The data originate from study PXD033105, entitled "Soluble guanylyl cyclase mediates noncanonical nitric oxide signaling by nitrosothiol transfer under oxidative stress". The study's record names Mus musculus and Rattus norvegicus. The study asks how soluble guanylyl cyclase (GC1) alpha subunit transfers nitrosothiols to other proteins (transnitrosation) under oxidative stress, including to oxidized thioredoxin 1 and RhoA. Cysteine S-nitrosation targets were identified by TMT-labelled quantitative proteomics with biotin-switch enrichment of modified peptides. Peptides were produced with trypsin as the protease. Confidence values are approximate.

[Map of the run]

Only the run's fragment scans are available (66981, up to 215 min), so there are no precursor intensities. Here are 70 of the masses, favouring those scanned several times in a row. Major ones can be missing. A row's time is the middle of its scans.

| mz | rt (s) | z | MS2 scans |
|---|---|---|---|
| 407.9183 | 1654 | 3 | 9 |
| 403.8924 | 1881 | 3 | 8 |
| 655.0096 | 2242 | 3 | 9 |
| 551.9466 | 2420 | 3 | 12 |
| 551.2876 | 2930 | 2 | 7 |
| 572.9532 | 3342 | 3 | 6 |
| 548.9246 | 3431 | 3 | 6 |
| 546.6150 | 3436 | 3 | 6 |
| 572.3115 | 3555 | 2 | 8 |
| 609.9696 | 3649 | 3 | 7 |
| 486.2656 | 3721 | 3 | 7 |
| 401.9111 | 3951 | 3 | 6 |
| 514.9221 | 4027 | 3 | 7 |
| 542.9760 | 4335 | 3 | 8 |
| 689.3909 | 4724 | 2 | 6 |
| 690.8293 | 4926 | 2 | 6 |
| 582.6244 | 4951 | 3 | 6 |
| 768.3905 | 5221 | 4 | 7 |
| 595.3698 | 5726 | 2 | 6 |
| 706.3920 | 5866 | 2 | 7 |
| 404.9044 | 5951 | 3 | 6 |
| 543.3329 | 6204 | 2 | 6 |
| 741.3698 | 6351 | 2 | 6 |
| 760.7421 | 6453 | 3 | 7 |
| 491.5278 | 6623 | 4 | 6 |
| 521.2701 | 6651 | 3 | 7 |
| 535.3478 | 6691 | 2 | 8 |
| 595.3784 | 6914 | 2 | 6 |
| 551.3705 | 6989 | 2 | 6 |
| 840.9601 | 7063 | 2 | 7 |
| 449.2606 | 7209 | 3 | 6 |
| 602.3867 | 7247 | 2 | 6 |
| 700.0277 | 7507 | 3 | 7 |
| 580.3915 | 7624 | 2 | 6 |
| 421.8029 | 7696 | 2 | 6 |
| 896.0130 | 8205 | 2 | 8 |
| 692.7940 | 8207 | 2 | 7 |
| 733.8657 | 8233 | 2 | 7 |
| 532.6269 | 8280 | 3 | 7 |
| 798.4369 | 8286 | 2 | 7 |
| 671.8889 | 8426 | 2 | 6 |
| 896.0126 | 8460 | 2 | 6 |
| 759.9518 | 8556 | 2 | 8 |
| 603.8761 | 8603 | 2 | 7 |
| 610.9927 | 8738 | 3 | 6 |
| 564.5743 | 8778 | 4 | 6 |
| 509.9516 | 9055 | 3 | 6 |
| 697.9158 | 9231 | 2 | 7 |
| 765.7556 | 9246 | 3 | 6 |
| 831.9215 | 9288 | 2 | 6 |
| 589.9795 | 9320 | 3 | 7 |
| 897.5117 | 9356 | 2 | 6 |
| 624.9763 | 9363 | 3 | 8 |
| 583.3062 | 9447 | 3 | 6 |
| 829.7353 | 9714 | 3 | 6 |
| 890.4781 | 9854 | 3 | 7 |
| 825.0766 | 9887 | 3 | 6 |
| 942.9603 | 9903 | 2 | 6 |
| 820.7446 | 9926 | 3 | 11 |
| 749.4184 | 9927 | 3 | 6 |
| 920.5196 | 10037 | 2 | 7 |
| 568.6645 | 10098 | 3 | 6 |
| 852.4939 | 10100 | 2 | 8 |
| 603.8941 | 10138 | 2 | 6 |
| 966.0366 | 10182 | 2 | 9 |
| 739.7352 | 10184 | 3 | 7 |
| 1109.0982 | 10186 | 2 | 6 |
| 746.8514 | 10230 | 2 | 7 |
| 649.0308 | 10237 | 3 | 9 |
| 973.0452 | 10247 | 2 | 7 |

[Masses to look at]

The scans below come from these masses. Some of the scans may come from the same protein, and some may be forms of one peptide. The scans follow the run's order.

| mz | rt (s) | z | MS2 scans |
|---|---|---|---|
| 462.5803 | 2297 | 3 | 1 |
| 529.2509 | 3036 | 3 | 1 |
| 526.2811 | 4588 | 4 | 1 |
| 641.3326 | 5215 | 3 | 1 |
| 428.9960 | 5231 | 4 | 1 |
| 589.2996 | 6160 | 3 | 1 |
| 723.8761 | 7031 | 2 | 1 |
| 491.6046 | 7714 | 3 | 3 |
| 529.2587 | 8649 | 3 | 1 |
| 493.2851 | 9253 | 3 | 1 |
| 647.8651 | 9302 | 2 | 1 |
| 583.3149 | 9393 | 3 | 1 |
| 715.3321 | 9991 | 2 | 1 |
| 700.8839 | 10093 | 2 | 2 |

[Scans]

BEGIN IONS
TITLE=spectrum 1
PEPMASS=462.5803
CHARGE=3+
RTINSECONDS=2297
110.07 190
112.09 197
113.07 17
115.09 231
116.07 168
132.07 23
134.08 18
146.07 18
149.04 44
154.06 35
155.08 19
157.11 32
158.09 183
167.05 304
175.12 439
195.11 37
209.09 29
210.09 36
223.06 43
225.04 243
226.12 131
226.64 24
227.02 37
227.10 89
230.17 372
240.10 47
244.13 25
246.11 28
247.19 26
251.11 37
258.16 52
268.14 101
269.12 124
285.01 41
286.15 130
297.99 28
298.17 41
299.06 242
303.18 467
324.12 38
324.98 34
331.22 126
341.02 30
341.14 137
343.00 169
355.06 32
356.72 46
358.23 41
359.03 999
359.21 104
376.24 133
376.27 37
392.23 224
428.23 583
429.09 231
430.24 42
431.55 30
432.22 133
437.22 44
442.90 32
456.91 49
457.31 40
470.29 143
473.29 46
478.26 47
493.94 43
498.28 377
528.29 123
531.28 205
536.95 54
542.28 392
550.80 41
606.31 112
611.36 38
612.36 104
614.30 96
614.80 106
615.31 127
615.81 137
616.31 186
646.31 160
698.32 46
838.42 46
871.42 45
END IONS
Ion assignments: {"112.09": "imm. R-NH3", "157.11": "y1-H2O", "158.09": "y1-NH3", "175.12": "y1", "230.17": "whole tag", "258.16": "b2++", "286.15": "y2-NH3", "298.17": "b3-NH3++", "303.18": "y2", "331.22": "a1", "341.14": "PQD internal", "359.21": "b1", "428.23": "b5++", "432.22": "y3", "456.91": "precursor-NH3+++", "498.28": "b2-NH3", "531.28": "y4", "542.28": "b7++", "606.31": "b8++", "612.36": "b3", "646.31": "y5", "838.42": "b5-NH3", "871.42": "y7"}
Peptide: [+229.1629]-ERPQDVEQR
Certainty: 99%
From: RAC-alpha serine/threonine-protein kinase (Akt1, P47196, Rattus norvegicus)

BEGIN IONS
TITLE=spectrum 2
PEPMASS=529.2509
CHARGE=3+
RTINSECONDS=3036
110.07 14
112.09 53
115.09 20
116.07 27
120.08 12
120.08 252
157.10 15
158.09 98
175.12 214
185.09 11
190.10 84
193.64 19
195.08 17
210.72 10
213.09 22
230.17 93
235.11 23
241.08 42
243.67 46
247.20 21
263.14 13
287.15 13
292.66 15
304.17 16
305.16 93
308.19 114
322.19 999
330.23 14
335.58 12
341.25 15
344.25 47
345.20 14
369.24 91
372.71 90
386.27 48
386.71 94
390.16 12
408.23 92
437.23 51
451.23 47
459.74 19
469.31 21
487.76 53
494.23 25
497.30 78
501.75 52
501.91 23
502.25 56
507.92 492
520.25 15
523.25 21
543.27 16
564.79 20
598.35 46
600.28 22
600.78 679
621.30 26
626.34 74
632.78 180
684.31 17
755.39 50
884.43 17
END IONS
Ion assignments: {"112.09": "imm. R-NH3", "120.08": "imm. F", "158.09": "y1-NH3", "175.12": "y1", "193.64": "b1++", "230.17": "whole tag", "304.17": "y2-H2O", "305.16": "y2-NH3", "322.19": "y2", "386.27": "b1", "386.71": "b4++", "451.23": "b5++", "497.30": "b2-NH3", "501.75": "b6++", "502.25": "b6++ M+1", "507.92": "precursor-CH4SO+++", "520.25": "y4-CH4SO", "523.25": "precursor-H2O+++", "621.30": "y5-CH4SO", "626.34": "b3-NH3", "632.78": "b8++", "755.39": "b4-NH3", "884.43": "b5-NH3"}
Peptide: [+229.1629]-RQEEETM[+15.9949]DFR
Certainty: 99%
From: RAC-alpha serine/threonine-protein kinase (Akt1, P47196, Rattus norvegicus)

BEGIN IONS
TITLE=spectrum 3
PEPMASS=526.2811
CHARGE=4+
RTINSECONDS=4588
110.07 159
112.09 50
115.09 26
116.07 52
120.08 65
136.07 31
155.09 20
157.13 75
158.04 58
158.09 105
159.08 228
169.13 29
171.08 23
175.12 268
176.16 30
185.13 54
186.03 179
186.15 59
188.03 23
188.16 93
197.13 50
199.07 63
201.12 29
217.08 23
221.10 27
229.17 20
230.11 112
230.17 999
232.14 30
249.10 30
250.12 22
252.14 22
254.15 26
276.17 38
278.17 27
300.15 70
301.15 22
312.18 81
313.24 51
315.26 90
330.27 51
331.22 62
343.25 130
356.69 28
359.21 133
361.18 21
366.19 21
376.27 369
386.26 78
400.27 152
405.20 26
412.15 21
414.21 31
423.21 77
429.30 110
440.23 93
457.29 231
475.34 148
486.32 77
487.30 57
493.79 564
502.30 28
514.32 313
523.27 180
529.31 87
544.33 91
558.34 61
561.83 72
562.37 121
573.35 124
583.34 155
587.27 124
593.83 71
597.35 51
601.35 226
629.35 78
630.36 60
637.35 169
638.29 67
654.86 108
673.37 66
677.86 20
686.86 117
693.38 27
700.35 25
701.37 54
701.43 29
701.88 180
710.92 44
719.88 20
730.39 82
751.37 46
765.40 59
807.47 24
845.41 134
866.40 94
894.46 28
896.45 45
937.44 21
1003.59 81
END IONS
Ion assignments: {"110.07": "imm. H", "112.09": "imm. R-NH3", "158.09": "y1-NH3", "175.12": "y1", "230.17": "whole tag", "312.18": "y2", "315.26": "a1", "343.25": "b1", "400.27": "b2", "423.21": "y3-NH3", "429.30": "a3", "440.23": "y3", "457.29": "b3", "486.32": "a4", "514.32": "b4", "523.27": "y4-CH4SO", "544.33": "DAK[+229.1629] internal", "558.34": "AK[+229.1629]E internal", "561.83": "y7-CH4SO++", "573.35": "a5", "583.34": "b5-H2O", "587.27": "y4", "593.83": "y7++", "597.35": "y8-CH4SO++", "601.35": "b5", "629.35": "y8++", "637.35": "b9++", "654.86": "y9-CH4SO++", "673.37": "EDAK[+229.1629] internal", "677.86": "y9-H2O++", "686.86": "y9++", "700.35": "y5", "701.37": "precursor+++", "701.88": "b10++", "730.39": "b6", "765.40": "y6-CH4SO", "845.41": "b7"}
Peptide: [+229.1629]-LGGGSEDAK[+229.1629]EIM[+15.9949]QHR
Certainty: 99%
From: RAC-alpha serine/threonine-protein kinase (Akt1, P47196, Rattus norvegicus)

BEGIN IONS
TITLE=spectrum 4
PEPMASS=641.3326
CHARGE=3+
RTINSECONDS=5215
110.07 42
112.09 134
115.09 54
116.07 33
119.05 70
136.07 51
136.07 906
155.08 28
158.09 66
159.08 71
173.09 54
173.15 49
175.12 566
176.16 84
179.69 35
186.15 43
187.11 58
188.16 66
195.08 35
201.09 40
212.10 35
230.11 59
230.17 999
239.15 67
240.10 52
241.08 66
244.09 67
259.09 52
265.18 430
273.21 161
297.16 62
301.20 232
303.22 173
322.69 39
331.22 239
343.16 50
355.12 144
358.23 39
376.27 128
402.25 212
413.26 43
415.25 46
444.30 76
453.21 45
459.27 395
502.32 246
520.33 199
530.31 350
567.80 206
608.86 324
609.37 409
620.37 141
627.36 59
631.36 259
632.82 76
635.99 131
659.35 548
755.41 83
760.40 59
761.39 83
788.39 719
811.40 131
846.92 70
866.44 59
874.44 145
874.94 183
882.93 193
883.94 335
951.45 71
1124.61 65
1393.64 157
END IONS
Ion assignments: {"112.09": "imm. R-NH3", "136.07": "imm. Y", "158.09": "y1-NH3", "159.08": "TG internal", "173.09": "AE-CO internal", "175.12": "y1", "201.09": "AE internal", "212.10": "TGA-H2O internal", "230.11": "TGA internal", "230.17": "whole tag", "241.08": "EE-H2O internal", "244.09": "QD internal", "259.09": "EE internal", "265.18": "y4++", "273.21": "a1", "301.20": "b1", "322.69": "y5++", "331.22": "y2", "343.16": "QDV internal", "402.25": "b2", "413.26": "y3-NH3", "459.27": "b3", "502.32": "a4", "530.31": "b4", "567.80": "y9++", "627.36": "y5-NH3", "631.36": "a5", "659.35": "b5", "755.41": "y6-NH3", "760.40": "a6", "788.39": "b6", "811.40": "y14++", "874.44": "b14++", "874.94": "b14++ M+1", "951.45": "b7", "1393.64": "b11"}
Peptide: [+229.1629]-ATGAEEYAQQDVVRR
Certainty: 99%
From: 2',3'-cyclic-nucleotide 3'-phosphodiesterase (Cnp, P13233, Rattus norvegicus)

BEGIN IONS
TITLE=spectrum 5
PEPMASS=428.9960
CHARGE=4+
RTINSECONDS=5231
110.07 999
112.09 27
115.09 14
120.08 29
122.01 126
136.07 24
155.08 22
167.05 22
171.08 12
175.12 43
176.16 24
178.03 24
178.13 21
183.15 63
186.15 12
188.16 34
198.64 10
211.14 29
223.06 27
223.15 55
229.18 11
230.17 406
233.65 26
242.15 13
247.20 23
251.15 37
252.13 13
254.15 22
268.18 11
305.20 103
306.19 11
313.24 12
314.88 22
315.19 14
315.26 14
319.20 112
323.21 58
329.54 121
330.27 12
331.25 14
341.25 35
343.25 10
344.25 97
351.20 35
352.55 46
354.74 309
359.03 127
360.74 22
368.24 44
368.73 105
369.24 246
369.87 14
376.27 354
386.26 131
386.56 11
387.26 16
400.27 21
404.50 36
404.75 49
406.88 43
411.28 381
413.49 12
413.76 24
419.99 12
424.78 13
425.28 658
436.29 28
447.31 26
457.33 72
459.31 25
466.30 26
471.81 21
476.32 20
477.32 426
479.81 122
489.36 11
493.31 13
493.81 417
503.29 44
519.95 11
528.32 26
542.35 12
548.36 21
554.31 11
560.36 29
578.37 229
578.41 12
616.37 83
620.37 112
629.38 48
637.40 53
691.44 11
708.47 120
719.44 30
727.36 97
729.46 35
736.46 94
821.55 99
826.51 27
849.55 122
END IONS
Ion assignments: {"110.07": "imm. H", "112.09": "imm. R-NH3", "155.08": "PG internal", "223.15": "LH-CO internal", "230.17": "whole tag", "233.65": "b2-NH3++", "251.15": "LH internal", "252.13": "PPG internal", "254.15": "PGV internal", "319.20": "b4++", "329.54": "b7+++", "351.20": "PPGV internal", "368.73": "b5++", "376.27": "y1", "425.28": "b6++", "459.31": "y2-H2O", "466.30": "b2-NH3", "477.32": "y2", "493.81": "b7++", "560.36": "y3-H2O", "578.37": "y3", "620.37": "b4-NH3", "637.40": "b4", "708.47": "a5", "719.44": "b5-NH3", "727.36": "y4", "736.46": "b5", "821.55": "a6", "849.55": "b6"}
Peptide: [+229.1629]-RPPGVLHC[+45.9877]TTK[+229.1629]
Certainty: 99%
From: 2',3'-cyclic-nucleotide 3'-phosphodiesterase (Cnp, P13233, Rattus norvegicus)

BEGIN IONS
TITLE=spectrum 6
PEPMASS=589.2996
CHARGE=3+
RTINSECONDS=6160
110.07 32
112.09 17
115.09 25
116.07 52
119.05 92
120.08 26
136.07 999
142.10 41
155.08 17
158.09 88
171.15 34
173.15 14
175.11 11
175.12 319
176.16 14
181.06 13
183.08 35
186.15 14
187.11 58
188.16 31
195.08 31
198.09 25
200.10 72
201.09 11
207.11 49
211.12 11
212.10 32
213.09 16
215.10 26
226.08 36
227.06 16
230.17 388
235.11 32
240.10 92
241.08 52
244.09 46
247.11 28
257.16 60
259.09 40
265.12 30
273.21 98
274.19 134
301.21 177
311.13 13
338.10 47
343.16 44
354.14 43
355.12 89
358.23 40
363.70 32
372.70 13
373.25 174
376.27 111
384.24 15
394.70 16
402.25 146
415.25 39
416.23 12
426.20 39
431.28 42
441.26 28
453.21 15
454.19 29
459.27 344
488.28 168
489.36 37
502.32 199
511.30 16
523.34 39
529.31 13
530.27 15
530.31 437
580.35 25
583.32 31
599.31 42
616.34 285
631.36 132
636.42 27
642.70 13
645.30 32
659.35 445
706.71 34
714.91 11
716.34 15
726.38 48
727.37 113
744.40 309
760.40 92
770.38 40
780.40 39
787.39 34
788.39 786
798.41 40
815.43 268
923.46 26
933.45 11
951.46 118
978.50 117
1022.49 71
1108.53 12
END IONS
Against scan 4, the neutral mass is about 156.10 Da lighter. The peaks in common include scan 4's b1, b2, b3, b4, b5, b6, b7 and y1.
Ion assignments: {"112.09": "imm. R-NH3", "136.07": "imm. Y", "158.09": "y1-NH3", "175.12": "y1", "183.08": "AE-H2O internal", "187.11": "DV-CO internal", "200.10": "AQ internal", "201.09": "AE internal", "207.11": "YA-CO internal", "215.10": "DV internal", "230.17": "whole tag", "235.11": "YA internal", "241.08": "EE-H2O internal", "244.09": "QD internal", "257.16": "y2-NH3", "259.09": "EE internal", "273.21": "a1", "274.19": "y2", "301.21": "b1", "343.16": "QDV internal", "363.70": "y6-H2O++", "372.70": "y6++", "373.25": "y3", "384.24": "b2-H2O", "402.25": "b2", "431.28": "a3", "441.26": "b3-H2O", "459.27": "b3", "488.28": "y4", "502.32": "a4", "530.31": "b4", "599.31": "y5-NH3", "616.34": "y5", "631.36": "a5", "645.30": "y11-H2O++", "659.35": "b5", "726.38": "y6-H2O", "727.37": "y6-NH3", "744.40": "y6", "760.40": "a6", "770.38": "b6-H2O", "788.39": "b6", "798.41": "y7-NH3", "815.43": "y7", "923.46": "a7", "933.45": "b7-H2O", "951.46": "b7", "978.50": "y8", "1022.49": "b8"}
Peptide: [+229.1629]-ATGAEEYAQQDVVR
Certainty: 99%
From: 2',3'-cyclic-nucleotide 3'-phosphodiesterase (Cnp, P13233, Rattus norvegicus)

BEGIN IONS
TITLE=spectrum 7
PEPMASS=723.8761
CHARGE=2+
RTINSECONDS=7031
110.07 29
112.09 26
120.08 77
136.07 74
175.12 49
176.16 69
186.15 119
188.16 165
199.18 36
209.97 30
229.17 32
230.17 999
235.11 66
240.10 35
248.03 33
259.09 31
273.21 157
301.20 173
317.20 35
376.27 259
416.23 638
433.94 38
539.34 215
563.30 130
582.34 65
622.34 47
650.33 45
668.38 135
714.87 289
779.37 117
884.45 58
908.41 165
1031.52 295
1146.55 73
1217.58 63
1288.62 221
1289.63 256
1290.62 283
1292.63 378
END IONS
Ion assignments: {"120.08": "imm. F", "136.07": "imm. Y", "230.17": "whole tag", "235.11": "FS internal", "259.09": "EE internal", "273.21": "a1", "301.20": "b1", "376.27": "y1", "416.23": "b2", "539.34": "y2", "563.30": "b3", "622.34": "a4", "650.33": "b4", "668.38": "y3", "714.87": "precursor-H2O++", "779.37": "b5", "884.45": "y5", "908.41": "b6", "1031.52": "y6", "1146.55": "y7"}
Peptide: [+229.1629]-ADFSEEYK[+229.1629]
Certainty: 99%
From: 2',3'-cyclic-nucleotide 3'-phosphodiesterase (Cnp, P13233, Rattus norvegicus)

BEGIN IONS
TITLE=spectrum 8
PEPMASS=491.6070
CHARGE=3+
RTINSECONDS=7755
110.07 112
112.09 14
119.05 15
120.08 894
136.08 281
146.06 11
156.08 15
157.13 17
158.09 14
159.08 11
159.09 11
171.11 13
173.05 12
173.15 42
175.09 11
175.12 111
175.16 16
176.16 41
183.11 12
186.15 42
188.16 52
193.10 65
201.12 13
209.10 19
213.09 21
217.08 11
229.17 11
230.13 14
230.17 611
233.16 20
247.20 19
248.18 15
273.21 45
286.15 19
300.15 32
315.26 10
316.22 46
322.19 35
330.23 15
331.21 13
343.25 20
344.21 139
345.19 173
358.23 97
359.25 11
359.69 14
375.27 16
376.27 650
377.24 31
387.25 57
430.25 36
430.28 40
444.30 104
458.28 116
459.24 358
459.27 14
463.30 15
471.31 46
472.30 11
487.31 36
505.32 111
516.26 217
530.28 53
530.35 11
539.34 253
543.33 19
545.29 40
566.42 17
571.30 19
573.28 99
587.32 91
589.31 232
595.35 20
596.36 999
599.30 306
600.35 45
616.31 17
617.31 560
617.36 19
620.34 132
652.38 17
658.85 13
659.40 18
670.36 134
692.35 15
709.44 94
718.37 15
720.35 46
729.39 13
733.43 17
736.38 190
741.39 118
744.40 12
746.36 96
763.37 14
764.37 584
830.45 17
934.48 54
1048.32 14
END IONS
Ion assignments: {"120.08": "imm. F", "136.08": "imm. Y", "159.08": "GT internal", "171.11": "IG internal", "173.05": "DG internal", "230.17": "whole tag", "316.22": "a1", "344.21": "b1", "359.25": "y1-NH3", "376.27": "y1", "459.24": "b2", "516.26": "b3", "539.34": "y2", "589.31": "a4", "596.36": "y3", "599.30": "b4-H2O", "617.31": "b4", "709.44": "y4", "736.38": "a5", "746.36": "b5-H2O", "764.37": "b5", "934.48": "b7"}
Peptide: [+229.1629]-NDGTFIGYK[+229.1629]
Certainty: 99%
From: RAC-alpha serine/threonine-protein kinase (Akt1, P47196, Rattus norvegicus)

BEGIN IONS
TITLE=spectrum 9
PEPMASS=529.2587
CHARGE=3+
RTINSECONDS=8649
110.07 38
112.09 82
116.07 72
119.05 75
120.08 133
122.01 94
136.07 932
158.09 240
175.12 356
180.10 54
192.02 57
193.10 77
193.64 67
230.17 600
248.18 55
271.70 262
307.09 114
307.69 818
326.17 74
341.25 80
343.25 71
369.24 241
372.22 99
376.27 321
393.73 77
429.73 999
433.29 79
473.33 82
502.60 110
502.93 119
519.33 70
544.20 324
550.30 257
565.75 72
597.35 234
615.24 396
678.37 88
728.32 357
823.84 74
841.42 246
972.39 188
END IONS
Ion assignments: {"112.09": "imm. R-NH3", "136.07": "imm. Y", "158.09": "y1-NH3", "175.12": "y1", "193.64": "b1++", "230.17": "whole tag", "307.09": "y2-NH3", "307.69": "b3++", "372.22": "b4++", "429.73": "b5++", "544.20": "y4", "550.30": "b8++", "597.35": "b3-NH3", "615.24": "y5", "728.32": "y6", "841.42": "b5-NH3", "972.39": "y8"}
Peptide: [+229.1629]-RLDEDLAGYC[+45.9877]R
Certainty: 99%
From: 2',3'-cyclic-nucleotide 3'-phosphodiesterase (Cnp, P13233, Rattus norvegicus)

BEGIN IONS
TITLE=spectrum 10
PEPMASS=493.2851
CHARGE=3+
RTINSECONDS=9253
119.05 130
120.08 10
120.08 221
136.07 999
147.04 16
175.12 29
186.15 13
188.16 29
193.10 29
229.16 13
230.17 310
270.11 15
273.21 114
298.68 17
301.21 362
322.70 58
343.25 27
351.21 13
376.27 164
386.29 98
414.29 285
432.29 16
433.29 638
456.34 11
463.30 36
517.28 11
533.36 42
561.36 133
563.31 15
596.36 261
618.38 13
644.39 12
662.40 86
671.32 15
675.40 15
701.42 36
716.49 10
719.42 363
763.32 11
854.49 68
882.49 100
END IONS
Ion assignments: {"120.08": "imm. F", "136.07": "imm. Y", "230.17": "whole tag", "273.21": "a1", "298.68": "y3++", "301.21": "b1", "376.27": "y1", "386.29": "a2", "414.29": "b2", "433.29": "y2", "533.36": "a3", "561.36": "b3", "596.36": "y3", "644.39": "b4-H2O", "662.40": "b4", "701.42": "b5-H2O", "719.42": "b5", "854.49": "a6", "882.49": "b6"}
Peptide: [+229.1629]-AIFTGYYGK[+229.1629]
Certainty: 99%
From: 2',3'-cyclic-nucleotide 3'-phosphodiesterase (Cnp, P13233, Rattus norvegicus)

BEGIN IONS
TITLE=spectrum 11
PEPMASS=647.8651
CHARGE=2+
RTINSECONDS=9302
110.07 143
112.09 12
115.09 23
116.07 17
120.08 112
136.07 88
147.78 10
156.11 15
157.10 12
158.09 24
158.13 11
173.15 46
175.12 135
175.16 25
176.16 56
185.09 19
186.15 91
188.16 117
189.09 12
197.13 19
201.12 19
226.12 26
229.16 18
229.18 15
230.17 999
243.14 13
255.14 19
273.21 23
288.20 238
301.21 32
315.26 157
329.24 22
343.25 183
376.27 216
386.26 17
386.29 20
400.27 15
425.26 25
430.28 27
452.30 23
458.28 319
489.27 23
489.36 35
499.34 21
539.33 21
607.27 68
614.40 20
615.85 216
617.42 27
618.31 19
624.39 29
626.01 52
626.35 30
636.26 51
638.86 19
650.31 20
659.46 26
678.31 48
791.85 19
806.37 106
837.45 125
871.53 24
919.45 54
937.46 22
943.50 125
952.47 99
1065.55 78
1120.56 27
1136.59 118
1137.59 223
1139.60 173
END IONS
Ion assignments: {"230.17": "whole tag", "315.26": "a1", "343.25": "b1", "376.27": "y1", "430.28": "a2", "458.28": "b2", "489.36": "y2", "607.27": "b3", "617.42": "y3", "638.86": "precursor-H2O++", "650.31": "a4", "678.31": "b4", "806.37": "b5", "837.45": "y5", "919.45": "b6", "952.47": "y6"}
Peptide: [+229.1629]-LDC[+45.9877]AQLK[+229.1629]
Certainty: 99%
From: 2',3'-cyclic-nucleotide 3'-phosphodiesterase (Cnp, P13233, Rattus norvegicus)

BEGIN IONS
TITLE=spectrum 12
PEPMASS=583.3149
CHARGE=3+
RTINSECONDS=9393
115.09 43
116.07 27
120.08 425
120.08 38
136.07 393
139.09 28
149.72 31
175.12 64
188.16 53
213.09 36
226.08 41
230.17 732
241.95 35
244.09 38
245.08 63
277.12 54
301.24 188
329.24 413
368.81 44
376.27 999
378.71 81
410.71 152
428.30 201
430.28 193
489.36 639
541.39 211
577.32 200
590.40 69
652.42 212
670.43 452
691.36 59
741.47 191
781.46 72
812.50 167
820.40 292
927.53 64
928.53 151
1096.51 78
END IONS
Ion assignments: {"120.08": "imm. F", "136.07": "imm. Y", "226.08": "NE-H2O internal", "230.17": "whole tag", "244.09": "NE internal", "277.12": "EF internal", "301.24": "a1", "329.24": "b1", "376.27": "y1", "430.28": "b2", "489.36": "y2", "577.32": "b3", "652.42": "y3", "691.36": "b4", "781.46": "y4", "820.40": "b5", "928.53": "y5", "1096.51": "b7"}
Peptide: [+229.1629]-VTM[+15.9949]NEFEYLK[+229.1629]
Certainty: 99%
From: RAC-alpha serine/threonine-protein kinase (Akt1, P47196, Rattus norvegicus)

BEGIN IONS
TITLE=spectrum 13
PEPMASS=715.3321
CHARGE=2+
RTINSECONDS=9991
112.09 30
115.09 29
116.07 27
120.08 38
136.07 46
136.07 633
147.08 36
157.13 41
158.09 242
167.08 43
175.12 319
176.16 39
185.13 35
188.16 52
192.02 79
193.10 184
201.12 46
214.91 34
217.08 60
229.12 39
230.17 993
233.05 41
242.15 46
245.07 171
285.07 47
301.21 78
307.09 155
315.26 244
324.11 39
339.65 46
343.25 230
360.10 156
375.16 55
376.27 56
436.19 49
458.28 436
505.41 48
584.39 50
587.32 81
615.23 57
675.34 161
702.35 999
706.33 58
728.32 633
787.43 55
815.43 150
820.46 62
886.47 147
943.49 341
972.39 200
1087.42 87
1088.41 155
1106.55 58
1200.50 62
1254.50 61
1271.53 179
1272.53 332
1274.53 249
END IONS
Compared with scan 9, this peptide measures about 156.10 Da lighter. The peaks in common include scan 9's y1, y5, y6 and y8.
Ion assignments: {"112.09": "imm. R-NH3", "136.07": "imm. Y", "157.13": "LA-CO internal", "158.09": "y1-NH3", "175.12": "y1", "185.13": "LA internal", "201.12": "DL-CO internal", "217.08": "DE-CO internal", "229.12": "DL internal", "230.17": "whole tag", "242.15": "LAG internal", "245.07": "DE internal", "307.09": "y2-NH3", "315.26": "a1", "324.11": "y2", "343.25": "b1", "360.10": "DED internal", "458.28": "b2", "587.32": "b3", "615.23": "y5", "702.35": "b4", "706.33": "precursor-H2O++", "728.32": "y6", "787.43": "a5", "815.43": "b5", "886.47": "b6", "943.49": "b7", "972.39": "y8", "1087.42": "y9", "1106.55": "b8"}
Peptide: [+229.1629]-LDEDLAGYC[+45.9877]R
Certainty: 99%
From: 2',3'-cyclic-nucleotide 3'-phosphodiesterase (Cnp, P13233, Rattus norvegicus)

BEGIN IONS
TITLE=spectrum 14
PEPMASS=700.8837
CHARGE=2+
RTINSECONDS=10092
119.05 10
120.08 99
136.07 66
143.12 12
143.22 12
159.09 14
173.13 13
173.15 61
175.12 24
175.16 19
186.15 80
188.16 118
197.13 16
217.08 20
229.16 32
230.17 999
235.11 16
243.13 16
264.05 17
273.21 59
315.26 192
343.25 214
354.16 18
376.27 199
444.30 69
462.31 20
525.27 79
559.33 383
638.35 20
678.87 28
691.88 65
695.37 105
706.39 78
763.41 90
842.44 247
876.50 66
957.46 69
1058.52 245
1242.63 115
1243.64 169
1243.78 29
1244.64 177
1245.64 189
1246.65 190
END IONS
Ion assignments: {"120.08": "imm. F", "217.08": "TD internal", "230.17": "whole tag", "315.26": "a1", "343.25": "b1", "376.27": "y1", "444.30": "b2", "525.27": "y2", "559.33": "b3", "638.35": "y3", "691.88": "precursor-H2O++", "695.37": "y4", "706.39": "b4", "763.41": "b5", "842.44": "y5", "876.50": "b6", "957.46": "y6", "1058.52": "y7"}
Peptide: [+229.1629]-ITDFGLC[+45.9877]K[+229.1629]
Certainty: 70%
Other candidates: [+229.1629]-LTDFGLC[+45.9877]K[+229.1629] [30%]
I/L variants: identical fragment masses.
From: RAC-alpha serine/threonine-protein kinase (Akt1, P47196, Rattus norvegicus) (or a close relative)

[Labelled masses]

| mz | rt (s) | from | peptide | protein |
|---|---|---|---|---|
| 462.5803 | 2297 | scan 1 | [+229.1629]-ERPQDVEQR | Akt1 |
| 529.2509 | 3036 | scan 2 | [+229.1629]-RQEEETM[+15.9949]DFR | Akt1 |
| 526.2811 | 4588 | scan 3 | [+229.1629]-LGGGSEDAK[+229.1629]EIM[+15.9949]QHR | Akt1 |
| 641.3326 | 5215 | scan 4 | [+229.1629]-ATGAEEYAQQDVVRR | Cnp |
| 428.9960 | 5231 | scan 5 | [+229.1629]-RPPGVLHC[+45.9877]TTK[+229.1629] | Cnp |
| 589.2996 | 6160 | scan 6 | [+229.1629]-ATGAEEYAQQDVVR | Cnp |
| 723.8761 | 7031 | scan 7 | [+229.1629]-ADFSEEYK[+229.1629] | Cnp |
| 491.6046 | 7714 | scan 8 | [+229.1629]-NDGTFIGYK[+229.1629] | Akt1 |
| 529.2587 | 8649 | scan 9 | [+229.1629]-RLDEDLAGYC[+45.9877]R | Cnp |
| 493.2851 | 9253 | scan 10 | [+229.1629]-AIFTGYYGK[+229.1629] | Cnp |
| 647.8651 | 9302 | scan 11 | [+229.1629]-LDC[+45.9877]AQLK[+229.1629] | Cnp |
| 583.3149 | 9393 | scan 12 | [+229.1629]-VTM[+15.9949]NEFEYLK[+229.1629] | Akt1 |
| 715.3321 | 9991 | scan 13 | [+229.1629]-LDEDLAGYC[+45.9877]R | Cnp |
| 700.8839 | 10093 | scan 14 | [+229.1629]-ITDFGLC[+45.9877]K[+229.1629] (I or L uncertain) | Akt1 (or a close relative) |

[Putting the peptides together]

- Scans 1, 2, 3, 8, 12 and 14: 6 peptides of RAC-alpha serine/threonine-protein kinase (Akt1, P47196, Rattus norvegicus). These scans cover residues 31-48, 112-121, 145-154, 290-297 and 392-406 of its 480 residues. 1 of the peptides could also come from a close relative.
- Scans 4, 5, 6, 7, 9, 10, 11 and 13: 8 peptides of 2',3'-cyclic-nucleotide 3'-phosphodiesterase (Cnp, P13233, Rattus norvegicus). These scans cover residues 94-112, 155-161, 244-254, 261-275 and 391-399 of its 420 residues.